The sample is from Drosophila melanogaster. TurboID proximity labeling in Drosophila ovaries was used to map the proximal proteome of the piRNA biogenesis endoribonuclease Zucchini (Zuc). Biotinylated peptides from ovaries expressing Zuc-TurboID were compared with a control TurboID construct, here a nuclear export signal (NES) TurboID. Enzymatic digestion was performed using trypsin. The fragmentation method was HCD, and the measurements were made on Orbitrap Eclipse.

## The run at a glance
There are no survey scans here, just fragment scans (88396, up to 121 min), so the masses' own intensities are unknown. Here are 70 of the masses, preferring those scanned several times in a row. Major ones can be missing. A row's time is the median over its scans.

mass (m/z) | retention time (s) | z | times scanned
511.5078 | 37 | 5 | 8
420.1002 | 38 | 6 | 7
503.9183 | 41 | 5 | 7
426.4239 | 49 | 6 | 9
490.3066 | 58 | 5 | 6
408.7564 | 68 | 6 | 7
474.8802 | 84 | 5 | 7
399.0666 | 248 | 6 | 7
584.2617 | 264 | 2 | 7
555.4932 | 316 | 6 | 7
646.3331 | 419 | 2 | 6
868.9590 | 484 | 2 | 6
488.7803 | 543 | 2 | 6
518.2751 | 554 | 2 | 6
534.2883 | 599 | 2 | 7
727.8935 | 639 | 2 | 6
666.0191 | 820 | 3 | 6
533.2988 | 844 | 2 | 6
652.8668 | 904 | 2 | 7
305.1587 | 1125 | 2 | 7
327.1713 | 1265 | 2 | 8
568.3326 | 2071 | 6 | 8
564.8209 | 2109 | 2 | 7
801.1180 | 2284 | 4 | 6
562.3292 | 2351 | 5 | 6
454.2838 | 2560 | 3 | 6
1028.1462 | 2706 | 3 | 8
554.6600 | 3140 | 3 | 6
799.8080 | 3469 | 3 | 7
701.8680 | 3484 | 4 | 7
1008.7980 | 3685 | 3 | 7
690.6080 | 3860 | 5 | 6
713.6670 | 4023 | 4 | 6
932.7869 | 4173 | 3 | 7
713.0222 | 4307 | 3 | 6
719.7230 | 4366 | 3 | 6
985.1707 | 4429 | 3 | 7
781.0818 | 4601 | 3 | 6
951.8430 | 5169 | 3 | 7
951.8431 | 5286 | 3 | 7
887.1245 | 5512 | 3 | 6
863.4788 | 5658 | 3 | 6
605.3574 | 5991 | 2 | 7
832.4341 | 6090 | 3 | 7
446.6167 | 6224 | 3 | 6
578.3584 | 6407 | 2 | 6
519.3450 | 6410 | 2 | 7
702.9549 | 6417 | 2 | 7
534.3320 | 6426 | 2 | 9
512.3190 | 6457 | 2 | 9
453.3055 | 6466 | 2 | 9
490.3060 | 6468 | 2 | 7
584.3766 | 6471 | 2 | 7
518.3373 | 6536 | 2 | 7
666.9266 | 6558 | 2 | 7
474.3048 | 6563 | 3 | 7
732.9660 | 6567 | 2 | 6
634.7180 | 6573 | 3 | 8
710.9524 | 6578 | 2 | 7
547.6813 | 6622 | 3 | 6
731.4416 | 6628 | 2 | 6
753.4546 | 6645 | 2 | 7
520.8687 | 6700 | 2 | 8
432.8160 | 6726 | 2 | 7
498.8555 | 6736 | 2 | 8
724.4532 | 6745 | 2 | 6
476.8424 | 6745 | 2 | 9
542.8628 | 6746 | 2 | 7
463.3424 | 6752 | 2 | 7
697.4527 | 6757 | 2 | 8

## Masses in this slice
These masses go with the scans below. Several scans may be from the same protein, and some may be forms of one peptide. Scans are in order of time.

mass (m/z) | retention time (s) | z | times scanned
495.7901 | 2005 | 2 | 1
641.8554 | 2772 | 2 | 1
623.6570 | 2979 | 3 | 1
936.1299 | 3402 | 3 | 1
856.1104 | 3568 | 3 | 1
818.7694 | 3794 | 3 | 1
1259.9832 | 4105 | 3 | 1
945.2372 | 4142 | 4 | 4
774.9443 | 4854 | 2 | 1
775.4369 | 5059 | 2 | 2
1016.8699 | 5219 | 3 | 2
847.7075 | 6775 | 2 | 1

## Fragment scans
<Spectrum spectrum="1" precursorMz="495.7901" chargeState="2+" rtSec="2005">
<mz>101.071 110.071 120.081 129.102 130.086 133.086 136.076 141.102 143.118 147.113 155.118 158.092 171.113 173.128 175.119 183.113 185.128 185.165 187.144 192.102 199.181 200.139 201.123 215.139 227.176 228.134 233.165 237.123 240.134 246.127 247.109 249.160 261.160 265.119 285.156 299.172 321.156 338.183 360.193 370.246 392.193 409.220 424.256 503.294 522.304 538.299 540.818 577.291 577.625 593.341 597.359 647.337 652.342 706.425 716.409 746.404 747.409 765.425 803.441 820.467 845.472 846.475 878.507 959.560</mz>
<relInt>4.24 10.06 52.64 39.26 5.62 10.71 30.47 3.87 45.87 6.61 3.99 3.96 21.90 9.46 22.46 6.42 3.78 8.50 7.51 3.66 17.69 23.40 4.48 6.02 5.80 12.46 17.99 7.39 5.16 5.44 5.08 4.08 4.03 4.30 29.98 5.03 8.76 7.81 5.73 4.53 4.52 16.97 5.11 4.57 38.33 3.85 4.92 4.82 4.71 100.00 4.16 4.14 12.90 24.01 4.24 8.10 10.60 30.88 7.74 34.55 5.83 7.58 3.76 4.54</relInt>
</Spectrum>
Leading candidate: GLNIALAYR (0.99)
Annotated peaks: 136.08 = Y immonium, 143.12 = a2, 158.09 = y1-NH3, 171.11 = b2, 175.12 = y1, 185.13 = int IA, 200.14 = int LN-CO, 228.13 = int LN, 285.16 = b3, 299.17 = int NIA, 321.16 = y2-NH3, 338.18 = y2, 392.19 = y3-NH3, 409.22 = y3, 522.30 = y4, 593.34 = y5, 706.43 = y6, 803.44 = y7-NH3, 820.47 = y7

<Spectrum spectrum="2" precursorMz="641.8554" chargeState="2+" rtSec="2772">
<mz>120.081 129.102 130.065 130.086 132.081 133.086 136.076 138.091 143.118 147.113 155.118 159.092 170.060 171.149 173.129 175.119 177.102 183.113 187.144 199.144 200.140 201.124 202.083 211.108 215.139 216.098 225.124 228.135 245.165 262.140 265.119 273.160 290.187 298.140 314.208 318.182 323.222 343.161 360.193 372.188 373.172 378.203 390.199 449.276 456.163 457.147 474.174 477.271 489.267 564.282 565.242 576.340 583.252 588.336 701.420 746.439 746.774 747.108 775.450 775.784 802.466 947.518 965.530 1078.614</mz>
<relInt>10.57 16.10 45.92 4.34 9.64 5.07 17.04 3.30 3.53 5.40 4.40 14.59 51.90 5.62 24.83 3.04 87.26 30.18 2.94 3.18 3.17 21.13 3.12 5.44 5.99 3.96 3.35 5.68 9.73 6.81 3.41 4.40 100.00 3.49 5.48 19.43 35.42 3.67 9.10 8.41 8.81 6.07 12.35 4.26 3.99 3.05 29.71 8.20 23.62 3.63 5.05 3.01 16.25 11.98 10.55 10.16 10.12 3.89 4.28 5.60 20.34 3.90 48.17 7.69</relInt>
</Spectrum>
Leading candidate: (cam)-FLYTLVVQDK (0.80)
Annotated peaks: 120.08 = F immonium, 129.10 = y1-H2O, 130.09 = y1-NH3, 136.08 = Y immonium, 147.11 = y1, 171.15 = int VV-CO, 177.10 = a1, 187.14 = int TL-CO, 199.14 = int VV, 200.14 = int VQ-CO, 215.14 = int TL, 228.14 = int VQ, 262.14 = y2, 265.12 = int YT, 290.19 = a2, 314.21 = int TLV, 318.18 = b2, 343.16 = int VQD, 360.19 = int LYT-H2O, 372.19 = y3-H2O, 373.17 = y3-NH3, 378.20 = int LYT, 390.20 = y3, 477.27 = int YTLV, 489.27 = y4, 564.28 = b4-H2O, 588.34 = y5, 701.42 = y6, 802.47 = y7, 947.52 = y8-H2O, 965.53 = y8, 1078.61 = y9

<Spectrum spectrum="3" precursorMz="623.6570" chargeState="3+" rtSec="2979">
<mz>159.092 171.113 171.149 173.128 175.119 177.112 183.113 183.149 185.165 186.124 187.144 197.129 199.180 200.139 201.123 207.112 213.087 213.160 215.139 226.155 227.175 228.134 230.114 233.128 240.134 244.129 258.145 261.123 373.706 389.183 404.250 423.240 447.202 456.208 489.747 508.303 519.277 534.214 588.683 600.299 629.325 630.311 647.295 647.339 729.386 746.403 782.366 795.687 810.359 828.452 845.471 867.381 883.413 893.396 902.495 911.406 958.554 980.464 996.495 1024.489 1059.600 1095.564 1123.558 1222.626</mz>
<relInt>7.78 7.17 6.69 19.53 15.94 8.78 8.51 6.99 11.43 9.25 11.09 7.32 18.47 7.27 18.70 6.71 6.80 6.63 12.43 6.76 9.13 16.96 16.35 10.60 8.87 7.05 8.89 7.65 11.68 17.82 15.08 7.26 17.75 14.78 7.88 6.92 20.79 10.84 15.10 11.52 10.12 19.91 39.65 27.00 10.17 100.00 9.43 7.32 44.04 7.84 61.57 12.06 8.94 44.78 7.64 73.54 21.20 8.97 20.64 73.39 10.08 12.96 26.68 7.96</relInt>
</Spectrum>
Leading candidate: C(pyrocam)SRFLYTLVVQDKEK (0.70)
Annotated peaks: 185.17 = int LV-CO, 187.14 = int TL-CO, 197.13 = int TL-H2O, 200.14 = int VQ-CO, 213.16 = int LV, 215.14 = int TL, 228.13 = int VQ, 244.13 = int DK, 258.15 = y2-H2O, 373.71 = y6²⁺, 404.25 = y3, 423.24 = y7²⁺, 447.20 = b7-H2O²⁺, 456.21 = b7²⁺, 519.28 = y4, 534.21 = b4, 629.33 = y5-H2O, 630.31 = y5-NH3, 647.30 = b5, 647.34 = y5, 746.40 = y6, 782.37 = a6, 810.36 = b6, 828.45 = y7-NH3, 845.47 = y7, 883.41 = a7, 893.40 = b7-H2O, 911.41 = b7, 958.55 = y8, 996.50 = a8, 1024.49 = b8, 1059.60 = y9, 1095.56 = a9, 1123.56 = b9, 1222.63 = b10

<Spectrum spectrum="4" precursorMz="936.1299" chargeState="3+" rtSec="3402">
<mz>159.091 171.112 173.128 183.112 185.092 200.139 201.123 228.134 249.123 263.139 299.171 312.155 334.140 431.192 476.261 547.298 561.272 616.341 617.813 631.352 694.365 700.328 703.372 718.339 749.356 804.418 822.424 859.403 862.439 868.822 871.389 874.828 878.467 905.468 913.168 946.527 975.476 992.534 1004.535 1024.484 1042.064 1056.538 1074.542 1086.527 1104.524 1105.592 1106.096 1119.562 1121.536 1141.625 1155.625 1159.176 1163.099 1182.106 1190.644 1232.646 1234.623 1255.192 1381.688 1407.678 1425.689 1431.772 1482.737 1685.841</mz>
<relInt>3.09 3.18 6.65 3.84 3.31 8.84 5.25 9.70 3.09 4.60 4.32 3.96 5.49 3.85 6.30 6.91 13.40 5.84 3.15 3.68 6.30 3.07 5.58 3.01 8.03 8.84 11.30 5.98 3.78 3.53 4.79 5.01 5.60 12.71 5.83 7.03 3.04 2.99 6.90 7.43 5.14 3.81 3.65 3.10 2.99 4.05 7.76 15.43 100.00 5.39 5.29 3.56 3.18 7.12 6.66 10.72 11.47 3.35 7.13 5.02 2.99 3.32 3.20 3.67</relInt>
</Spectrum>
Leading candidate: EVKPGFESTVSYTFLPSDQFAGRPF (0.99)
Annotated peaks: 185.09 = int PS, 201.12 = a2, 249.12 = int TF, 263.14 = y2, 334.14 = int GFE, 431.19 = int PGFE, 476.26 = y4, 547.30 = y5, 561.27 = y10²⁺, 617.81 = y11²⁺, 694.37 = y6, 822.42 = y7, 975.48 = b9, 1024.48 = y9, 1056.54 = b10-H2O, 1074.54 = b10, 1121.54 = y10, 1234.62 = y11, 1381.69 = y12, 1407.68 = b13-H2O, 1425.69 = b13, 1482.74 = y13, 1685.84 = b15

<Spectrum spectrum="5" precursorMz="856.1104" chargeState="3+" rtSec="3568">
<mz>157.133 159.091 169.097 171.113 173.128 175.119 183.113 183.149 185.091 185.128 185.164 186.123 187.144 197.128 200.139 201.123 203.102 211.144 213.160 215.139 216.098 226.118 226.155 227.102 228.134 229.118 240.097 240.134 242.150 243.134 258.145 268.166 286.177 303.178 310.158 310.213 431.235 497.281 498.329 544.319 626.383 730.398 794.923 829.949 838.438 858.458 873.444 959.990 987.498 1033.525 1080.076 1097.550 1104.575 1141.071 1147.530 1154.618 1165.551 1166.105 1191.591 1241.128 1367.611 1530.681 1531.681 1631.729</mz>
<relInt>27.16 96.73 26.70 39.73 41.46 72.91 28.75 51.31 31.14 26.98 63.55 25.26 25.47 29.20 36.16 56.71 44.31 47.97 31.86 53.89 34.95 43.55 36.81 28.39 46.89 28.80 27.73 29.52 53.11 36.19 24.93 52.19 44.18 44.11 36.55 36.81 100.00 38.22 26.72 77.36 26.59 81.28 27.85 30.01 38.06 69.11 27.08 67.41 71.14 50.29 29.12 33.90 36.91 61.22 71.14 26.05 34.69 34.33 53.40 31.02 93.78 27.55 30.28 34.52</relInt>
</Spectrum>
Leading candidate: LATLVQPLVTYGYC(cam)EQWLQQR (0.99)
Annotated peaks: 157.13 = a2, 159.09 = W immonium, 173.13 = int VT-CO, 175.12 = y1, 183.11 = int VT-H2O, 183.15 = int PL-CO, 185.13 = b2, 185.16 = int LV-CO, 187.14 = int TL-CO, 197.13 = int TL-H2O, 200.14 = int VQ-CO, 201.12 = int VT, 211.14 = int PL, 213.16 = int LV, 215.14 = int TL, 226.12 = int QP, 228.13 = int VQ, 242.15 = int LQ, 268.17 = b3-H2O, 286.18 = b3, 303.18 = y2, 310.21 = int PLV, 431.24 = y3, 498.33 = b5, 544.32 = y4, 626.38 = b6, 730.40 = y5, 858.46 = y6, 987.50 = y7, 1141.07 = y18²⁺, 1147.53 = y8, 1191.59 = y19²⁺, 1367.61 = y10, 1530.68 = y11, 1531.68 = y11 isotope, 1631.73 = y12

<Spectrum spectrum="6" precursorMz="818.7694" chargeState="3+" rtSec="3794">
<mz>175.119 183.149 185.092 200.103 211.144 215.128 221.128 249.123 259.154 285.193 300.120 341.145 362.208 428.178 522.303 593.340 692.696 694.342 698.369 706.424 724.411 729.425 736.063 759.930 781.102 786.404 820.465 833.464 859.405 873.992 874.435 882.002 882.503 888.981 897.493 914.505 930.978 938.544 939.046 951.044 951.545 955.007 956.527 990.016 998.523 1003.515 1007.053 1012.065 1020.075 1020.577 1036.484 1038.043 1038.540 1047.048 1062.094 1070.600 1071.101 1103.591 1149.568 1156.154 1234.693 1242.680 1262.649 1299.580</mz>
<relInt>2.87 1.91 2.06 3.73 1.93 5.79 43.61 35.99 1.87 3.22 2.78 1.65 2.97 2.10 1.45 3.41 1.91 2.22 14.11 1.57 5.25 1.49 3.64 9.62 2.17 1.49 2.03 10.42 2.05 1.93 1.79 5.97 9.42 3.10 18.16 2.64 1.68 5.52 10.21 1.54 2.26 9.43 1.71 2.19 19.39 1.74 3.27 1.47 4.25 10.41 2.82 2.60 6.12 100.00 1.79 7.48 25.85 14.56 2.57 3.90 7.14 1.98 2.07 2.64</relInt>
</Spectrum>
Against scan 1, this peptide measures about 1463.72 Da heavier. Shared peaks include that scan's y1, y4, y5, y6 and y7.
Leading candidate: TFLPSDQFAGRPFGLNIALAYR (0.99)
Annotated peaks: 175.12 = y1, 183.15 = int LP-CO, 185.09 = int PS, 211.14 = int LP, 221.13 = a2, 249.12 = b2, 300.12 = int PSD, 362.21 = b3, 428.18 = int PSDQ, 522.30 = y4, 593.34 = y5, 698.37 = y19³⁺, 706.42 = y6, 724.41 = y13²⁺, 736.06 = y20³⁺, 759.93 = y14²⁺, 820.47 = y7, 833.46 = y15²⁺, 888.98 = y16-NH3²⁺, 897.49 = y16²⁺, 955.01 = y17²⁺, 990.02 = y18-NH3²⁺, 998.52 = y18²⁺, 1038.04 = y19-H2O²⁺, 1038.54 = y19-NH3²⁺, 1047.05 = y19²⁺, 1103.59 = y20²⁺, 1234.69 = y11

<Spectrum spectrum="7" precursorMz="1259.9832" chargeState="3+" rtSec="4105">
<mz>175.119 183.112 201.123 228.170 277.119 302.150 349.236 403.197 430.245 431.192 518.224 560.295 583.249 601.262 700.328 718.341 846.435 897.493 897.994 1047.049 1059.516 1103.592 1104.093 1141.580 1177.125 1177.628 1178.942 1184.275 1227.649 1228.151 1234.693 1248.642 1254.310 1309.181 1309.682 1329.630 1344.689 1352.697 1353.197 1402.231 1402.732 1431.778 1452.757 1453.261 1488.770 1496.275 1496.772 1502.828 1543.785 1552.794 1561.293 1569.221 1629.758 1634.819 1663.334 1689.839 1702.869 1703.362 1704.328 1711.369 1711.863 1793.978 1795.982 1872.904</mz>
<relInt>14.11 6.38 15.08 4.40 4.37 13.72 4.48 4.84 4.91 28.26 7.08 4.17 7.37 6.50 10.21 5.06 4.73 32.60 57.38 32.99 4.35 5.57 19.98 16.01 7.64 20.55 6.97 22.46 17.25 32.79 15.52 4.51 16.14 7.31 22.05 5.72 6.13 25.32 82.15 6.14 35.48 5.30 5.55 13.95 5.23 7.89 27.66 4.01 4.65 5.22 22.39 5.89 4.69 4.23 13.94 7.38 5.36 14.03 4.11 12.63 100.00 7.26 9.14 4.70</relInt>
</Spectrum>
Compared with scan 4, the neutral mass is about 971.56 Da heavier. Shifted by that mass, divided by the ion's charge: scan 4's y2 to 1234.69 (y11 here), y7 to 1793.98 (y16 here), y10²⁺ to 1047.05 (y19²⁺ here), y11²⁺ to 1103.59 (y20²⁺ here).
Leading candidate: EVKPGFESTVSYTFLPSDQFAGRPFGLNIALAYR (0.90)
Annotated peaks: 175.12 = y1, 201.12 = a2, 302.15 = int PGF, 430.25 = int KPGF, 431.19 = int PGFE, 518.22 = int PGFES, 897.49 = y16²⁺, 897.99 = y16²⁺ isotope, 1047.05 = y19²⁺, 1103.59 = y20²⁺, 1177.13 = y21²⁺, 1177.63 = y21²⁺ isotope, 1227.65 = y22²⁺, 1228.15 = y22²⁺ isotope, 1234.69 = y11, 1254.31 = prec-NH3³⁺, 1309.18 = y23²⁺, 1309.68 = y23²⁺ isotope, 1352.70 = y24²⁺, 1402.23 = y25²⁺, 1452.76 = y26²⁺, 1453.26 = y26²⁺ isotope, 1496.28 = y27²⁺, 1711.37 = y31²⁺, 1711.86 = b32-H2O²⁺, 1793.98 = y16

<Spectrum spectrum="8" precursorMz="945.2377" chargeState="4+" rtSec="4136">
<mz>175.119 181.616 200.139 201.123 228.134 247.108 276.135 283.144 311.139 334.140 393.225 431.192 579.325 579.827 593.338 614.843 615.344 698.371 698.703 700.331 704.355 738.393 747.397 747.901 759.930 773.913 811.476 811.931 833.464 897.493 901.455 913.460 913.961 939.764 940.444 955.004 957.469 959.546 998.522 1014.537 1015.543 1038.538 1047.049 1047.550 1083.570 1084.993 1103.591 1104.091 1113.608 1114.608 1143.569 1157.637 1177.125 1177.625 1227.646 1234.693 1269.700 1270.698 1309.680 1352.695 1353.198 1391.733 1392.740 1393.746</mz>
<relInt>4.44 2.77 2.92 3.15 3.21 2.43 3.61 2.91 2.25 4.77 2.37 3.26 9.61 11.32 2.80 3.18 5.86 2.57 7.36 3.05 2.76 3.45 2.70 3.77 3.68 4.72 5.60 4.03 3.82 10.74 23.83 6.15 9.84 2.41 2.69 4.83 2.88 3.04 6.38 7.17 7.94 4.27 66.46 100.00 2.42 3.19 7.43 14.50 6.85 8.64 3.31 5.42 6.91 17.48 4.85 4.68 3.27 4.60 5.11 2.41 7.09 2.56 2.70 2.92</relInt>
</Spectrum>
Same neutral mass as scan 7, in a different charge state. Shared peaks include scan 7's y1, y11, y16²⁺, y19²⁺, y20²⁺, y21²⁺, y22²⁺ and y24²⁺.
Leading candidate: EVKPGFESTVSYTFLPSDQFAGRPFGLNIALAYR (0.90)
Annotated peaks: 175.12 = y1, 201.12 = a2, 276.14 = int FAG, 334.14 = int GFE, 431.19 = int PGFE, 593.34 = y5, 698.37 = y19³⁺, 759.93 = y14²⁺, 833.46 = y15²⁺, 897.49 = y16²⁺, 955.00 = y17²⁺, 957.47 = b9-H2O, 998.52 = y18²⁺, 1038.54 = y19-NH3²⁺, 1047.05 = y19²⁺, 1047.55 = y19²⁺ isotope, 1103.59 = y20²⁺, 1104.09 = y20²⁺ isotope, 1143.57 = b11-H2O, 1177.13 = y21²⁺, 1177.63 = y21²⁺ isotope, 1227.65 = y22²⁺, 1234.69 = y11, 1352.70 = y24²⁺, 1353.20 = y24²⁺ isotope

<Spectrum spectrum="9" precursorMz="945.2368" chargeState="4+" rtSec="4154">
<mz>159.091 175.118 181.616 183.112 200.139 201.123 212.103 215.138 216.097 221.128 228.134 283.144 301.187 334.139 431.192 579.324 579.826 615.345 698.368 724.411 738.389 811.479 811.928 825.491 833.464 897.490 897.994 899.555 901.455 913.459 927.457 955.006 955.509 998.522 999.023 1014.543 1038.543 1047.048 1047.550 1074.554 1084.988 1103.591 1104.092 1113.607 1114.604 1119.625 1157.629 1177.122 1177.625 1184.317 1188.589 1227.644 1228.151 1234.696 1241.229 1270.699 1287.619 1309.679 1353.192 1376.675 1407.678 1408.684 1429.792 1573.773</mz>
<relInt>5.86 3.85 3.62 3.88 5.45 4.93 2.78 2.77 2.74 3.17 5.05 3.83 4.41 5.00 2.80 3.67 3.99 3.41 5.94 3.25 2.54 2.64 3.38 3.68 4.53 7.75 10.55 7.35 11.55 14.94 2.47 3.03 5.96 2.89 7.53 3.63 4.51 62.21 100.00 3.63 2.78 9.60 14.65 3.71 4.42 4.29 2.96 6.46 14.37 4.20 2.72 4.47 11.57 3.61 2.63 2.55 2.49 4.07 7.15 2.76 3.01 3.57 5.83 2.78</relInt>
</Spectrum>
The same precursor as scan 8 and at about the same time. The peaks in common include that scan's y16²⁺, y17²⁺, y18²⁺, y19²⁺, y19³⁺, y20²⁺, y21²⁺ and y22²⁺.
Leading candidate: EVKPGFESTVSYTFLPSDQFAGRPFGLNIALAYR (0.90)
Annotated peaks: 175.12 = y1, 201.12 = a2, 334.14 = int GFE, 431.19 = int PGFE, 698.37 = y19³⁺, 724.41 = y13²⁺, 833.46 = y15²⁺, 897.49 = y16²⁺, 897.99 = y16²⁺ isotope, 955.01 = y17²⁺, 955.51 = y17²⁺ isotope, 998.52 = y18²⁺, 1038.54 = y19-NH3²⁺, 1047.05 = y19²⁺, 1047.55 = y19²⁺ isotope, 1074.55 = b10, 1103.59 = y20²⁺, 1104.09 = y20²⁺ isotope, 1177.12 = y21²⁺, 1177.63 = y21²⁺ isotope, 1227.64 = y22²⁺, 1228.15 = y22²⁺ isotope, 1234.70 = y11, 1407.68 = b13-H2O, 1408.68 = b13-H2O isotope

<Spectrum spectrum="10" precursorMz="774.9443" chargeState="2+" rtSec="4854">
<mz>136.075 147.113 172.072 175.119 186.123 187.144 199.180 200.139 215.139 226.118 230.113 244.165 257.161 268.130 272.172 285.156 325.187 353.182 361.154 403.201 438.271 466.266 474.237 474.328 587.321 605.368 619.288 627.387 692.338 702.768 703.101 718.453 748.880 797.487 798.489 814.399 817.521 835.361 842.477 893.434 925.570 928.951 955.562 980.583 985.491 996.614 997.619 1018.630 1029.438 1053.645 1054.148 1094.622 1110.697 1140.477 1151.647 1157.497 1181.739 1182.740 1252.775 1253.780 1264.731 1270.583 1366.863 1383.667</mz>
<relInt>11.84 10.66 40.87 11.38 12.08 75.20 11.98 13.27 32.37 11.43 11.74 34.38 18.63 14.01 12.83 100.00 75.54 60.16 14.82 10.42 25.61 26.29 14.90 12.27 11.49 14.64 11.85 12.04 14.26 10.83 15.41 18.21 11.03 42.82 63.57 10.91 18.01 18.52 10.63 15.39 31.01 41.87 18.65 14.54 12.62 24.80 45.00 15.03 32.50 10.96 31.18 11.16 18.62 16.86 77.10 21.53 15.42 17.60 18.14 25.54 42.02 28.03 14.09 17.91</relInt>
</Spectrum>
Leading candidate: NGLIGNYVLMTLLK (0.99)
Annotated peaks: 136.08 = Y immonium, 147.11 = y1, 172.07 = b2, 257.16 = a3, 268.13 = b3-NH3, 285.16 = b3, 474.33 = y4, 605.37 = y5, 718.45 = y6, 817.52 = y7, 980.58 = y8, 1094.62 = y9, 1151.65 = y10, 1264.73 = y11

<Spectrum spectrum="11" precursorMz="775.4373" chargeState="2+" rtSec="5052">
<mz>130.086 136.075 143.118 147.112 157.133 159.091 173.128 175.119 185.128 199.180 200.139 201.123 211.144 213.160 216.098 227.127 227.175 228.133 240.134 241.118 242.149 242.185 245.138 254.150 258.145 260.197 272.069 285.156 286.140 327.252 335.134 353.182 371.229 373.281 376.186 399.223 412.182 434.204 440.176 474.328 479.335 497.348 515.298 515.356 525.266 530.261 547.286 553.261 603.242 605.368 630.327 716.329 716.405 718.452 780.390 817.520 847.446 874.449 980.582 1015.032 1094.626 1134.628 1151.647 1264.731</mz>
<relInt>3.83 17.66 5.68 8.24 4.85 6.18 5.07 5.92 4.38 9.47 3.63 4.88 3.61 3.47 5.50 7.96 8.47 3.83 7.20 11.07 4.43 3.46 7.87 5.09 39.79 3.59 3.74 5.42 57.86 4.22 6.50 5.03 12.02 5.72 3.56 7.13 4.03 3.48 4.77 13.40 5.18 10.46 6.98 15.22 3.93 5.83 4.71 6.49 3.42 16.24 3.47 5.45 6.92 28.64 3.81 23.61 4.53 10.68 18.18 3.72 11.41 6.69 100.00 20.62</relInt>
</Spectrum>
Compared with scan 10, this peptide measures about 0.99 Da heavier. Recurring here: scan 10's y4, y5, y6, y7, y8, y9, y10 and y11. Moved by the same mass: that scan's b3 to 286.14.
Leading candidate: N(deam)GLIGNYVLMTLLK (0.90)
Annotated peaks: 130.09 = y1-NH3, 136.08 = Y immonium, 147.11 = y1, 199.18 = int LI-CO, 213.16 = int VL, 227.18 = int LI, 242.19 = y2-H2O, 258.15 = a3, 260.20 = y2, 285.16 = int IGN, 286.14 = b3, 335.13 = int GNY, 371.23 = a4, 373.28 = y3, 399.22 = b4, 434.20 = int GNYV, 474.33 = y4, 553.26 = b6-NH3, 605.37 = y5, 716.33 = b7-NH3, 718.45 = y6, 817.52 = y7, 980.58 = y8, 1094.63 = y9, 1134.63 = y10-NH3, 1151.65 = y10, 1264.73 = y11

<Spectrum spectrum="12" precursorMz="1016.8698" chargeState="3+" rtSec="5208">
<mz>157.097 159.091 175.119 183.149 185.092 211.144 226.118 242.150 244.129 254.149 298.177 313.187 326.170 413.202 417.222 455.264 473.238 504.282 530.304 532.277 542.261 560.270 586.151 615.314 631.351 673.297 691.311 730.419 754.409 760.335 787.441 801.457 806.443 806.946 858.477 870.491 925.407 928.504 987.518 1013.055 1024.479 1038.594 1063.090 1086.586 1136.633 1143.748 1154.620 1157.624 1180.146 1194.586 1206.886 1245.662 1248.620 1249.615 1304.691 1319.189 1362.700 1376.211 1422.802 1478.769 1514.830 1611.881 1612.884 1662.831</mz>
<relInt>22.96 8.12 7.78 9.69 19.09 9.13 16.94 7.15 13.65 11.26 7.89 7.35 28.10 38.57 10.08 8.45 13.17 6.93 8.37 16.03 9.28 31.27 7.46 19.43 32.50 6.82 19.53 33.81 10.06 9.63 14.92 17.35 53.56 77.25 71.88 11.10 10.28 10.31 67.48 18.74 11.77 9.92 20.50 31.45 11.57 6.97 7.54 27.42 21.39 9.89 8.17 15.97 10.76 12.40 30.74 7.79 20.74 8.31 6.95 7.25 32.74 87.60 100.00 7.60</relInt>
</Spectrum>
Leading candidate: SPLDFMSFVGLDKPPIFAVEGAVTLQNR (0.99)
Annotated peaks: 157.10 = a2, 175.12 = y1, 183.15 = int PL-CO, 185.09 = b2, 211.14 = int PL, 242.15 = int LQ, 244.13 = int DK, 298.18 = b3, 326.17 = int PLD, 413.20 = b4, 417.22 = y3, 455.26 = int PPIF, 473.24 = int PLDF, 530.30 = y4, 532.28 = a5, 542.26 = b5-H2O, 560.27 = b5, 631.35 = y5, 673.30 = b6-H2O, 691.31 = b6, 730.42 = y6, 760.34 = b7-H2O, 801.46 = y7, 806.44 = y15²⁺, 806.95 = y15²⁺ isotope, 858.48 = y8, 870.49 = y16²⁺, 925.41 = b8, 987.52 = y9, 1013.06 = y19²⁺, 1024.48 = b9, 1086.59 = y10, 1157.62 = y11, 1194.59 = b11, 1304.69 = y12, 1376.21 = y25²⁺, 1514.83 = y14, 1611.88 = y15, 1612.88 = y15 isotope

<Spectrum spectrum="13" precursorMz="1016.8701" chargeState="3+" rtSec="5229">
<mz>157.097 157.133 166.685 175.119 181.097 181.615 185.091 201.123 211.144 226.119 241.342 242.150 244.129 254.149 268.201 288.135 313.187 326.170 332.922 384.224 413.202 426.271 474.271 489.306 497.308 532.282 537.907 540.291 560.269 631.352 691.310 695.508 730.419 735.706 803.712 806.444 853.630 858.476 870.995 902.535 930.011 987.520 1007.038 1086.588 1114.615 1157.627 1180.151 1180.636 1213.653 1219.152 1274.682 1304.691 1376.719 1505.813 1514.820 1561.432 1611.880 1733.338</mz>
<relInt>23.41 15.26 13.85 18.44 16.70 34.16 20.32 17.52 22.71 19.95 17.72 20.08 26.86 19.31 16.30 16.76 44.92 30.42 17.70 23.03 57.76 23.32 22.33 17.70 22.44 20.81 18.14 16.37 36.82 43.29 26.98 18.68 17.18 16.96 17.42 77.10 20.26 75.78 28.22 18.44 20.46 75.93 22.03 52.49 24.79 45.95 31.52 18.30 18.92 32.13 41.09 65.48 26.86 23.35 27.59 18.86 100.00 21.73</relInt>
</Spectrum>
The same precursor as scan 12 and at about the same time. Recurring here: that scan's y8, y9, y10, y11, y12, y14, y15 and y15²⁺.
Leading candidate: SPLDFMSFVGLDKPPIFAVEGAVTLQNR (0.99)
Annotated peaks: 157.10 = a2, 175.12 = y1, 185.09 = b2, 201.12 = int VT, 211.14 = int PL, 242.15 = int LQ, 244.13 = int DK, 326.17 = int PLD, 413.20 = b4, 560.27 = b5, 631.35 = y5, 691.31 = b6, 730.42 = y6, 806.44 = y15²⁺, 858.48 = y8, 987.52 = y9, 1086.59 = y10, 1157.63 = y11, 1304.69 = y12, 1514.82 = y14, 1611.88 = y15

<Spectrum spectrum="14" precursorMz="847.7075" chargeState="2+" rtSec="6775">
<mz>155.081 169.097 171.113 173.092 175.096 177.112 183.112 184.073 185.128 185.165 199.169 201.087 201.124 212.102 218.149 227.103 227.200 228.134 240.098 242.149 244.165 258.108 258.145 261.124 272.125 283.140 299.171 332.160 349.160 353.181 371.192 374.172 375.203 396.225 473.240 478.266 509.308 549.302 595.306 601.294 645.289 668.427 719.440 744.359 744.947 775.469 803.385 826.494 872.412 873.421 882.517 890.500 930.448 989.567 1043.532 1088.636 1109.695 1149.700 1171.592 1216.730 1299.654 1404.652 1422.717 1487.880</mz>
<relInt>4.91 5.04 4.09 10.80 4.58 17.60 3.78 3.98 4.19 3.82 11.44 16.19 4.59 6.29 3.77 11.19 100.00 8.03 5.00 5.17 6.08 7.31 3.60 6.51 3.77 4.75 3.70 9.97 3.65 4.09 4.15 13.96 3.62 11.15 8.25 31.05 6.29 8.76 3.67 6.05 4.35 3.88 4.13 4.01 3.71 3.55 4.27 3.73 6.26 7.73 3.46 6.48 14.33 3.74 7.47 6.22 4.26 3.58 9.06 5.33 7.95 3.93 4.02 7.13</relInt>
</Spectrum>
Leading candidate: no peptide assigned
Several fragments fit a peptide of similar m/z: NPALIPLYVC(cam)VGAGAIGAVYYMAR (3+), giving 212.10 = b2, 283.14 = b3, 396.23 = b4, 509.31 = b5, 719.44 = b7, 930.45 = y8, 1043.53 = y9, 1171.59 = y11, 1299.65 = y13

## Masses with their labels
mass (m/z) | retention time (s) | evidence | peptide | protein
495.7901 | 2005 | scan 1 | GLNIALAYR | Translocon-associated protein subunit alpha (Q9W335)
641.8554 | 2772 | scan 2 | (cam)-FLYTLVVQDK (uncertain) | RpL38, if the peptide is right
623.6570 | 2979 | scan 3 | C(pyrocam)SRFLYTLVVQDKEK (uncertain) | RpL38, if the peptide is right
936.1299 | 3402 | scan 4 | EVKPGFESTVSYTFLPSDQFAGRPF | Translocon-associated protein subunit alpha (Q9W335)
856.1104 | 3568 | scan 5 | LATLVQPLVTYGYC(cam)EQWLQQR | Ranbp21
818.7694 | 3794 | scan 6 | TFLPSDQFAGRPFGLNIALAYR | Translocon-associated protein subunit alpha (Q9W335)
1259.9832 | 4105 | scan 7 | EVKPGFESTVSYTFLPSDQFAGRPFGLNIALAYR | Translocon-associated protein subunit alpha (Q9W335)
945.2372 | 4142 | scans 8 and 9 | EVKPGFESTVSYTFLPSDQFAGRPFGLNIALAYR | Translocon-associated protein subunit alpha (Q9W335)
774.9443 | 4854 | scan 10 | NGLIGNYVLMTLLK | Ranbp21
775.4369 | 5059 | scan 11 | N(deam)GLIGNYVLMTLLK | Ranbp21
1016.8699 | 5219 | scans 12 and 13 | SPLDFMSFVGLDKPPIFAVEGAVTLQNR | Ranbp21
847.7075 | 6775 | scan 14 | unlabelled | -

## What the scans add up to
- Scans 1, 4, 6, 7, 8 and 9: 4 peptides of Translocon-associated protein subunit alpha (l(1)G0320, Q9W335). These scans cover residues 137-170 of its 302 residues.
- Scans 5, 10, 11, 12 and 13: 3 peptides of LD26789p (Ranbp21, Q9VWE7). These scans cover residues 459-479, 708-735 and 1051-1064 of its 1241 residues.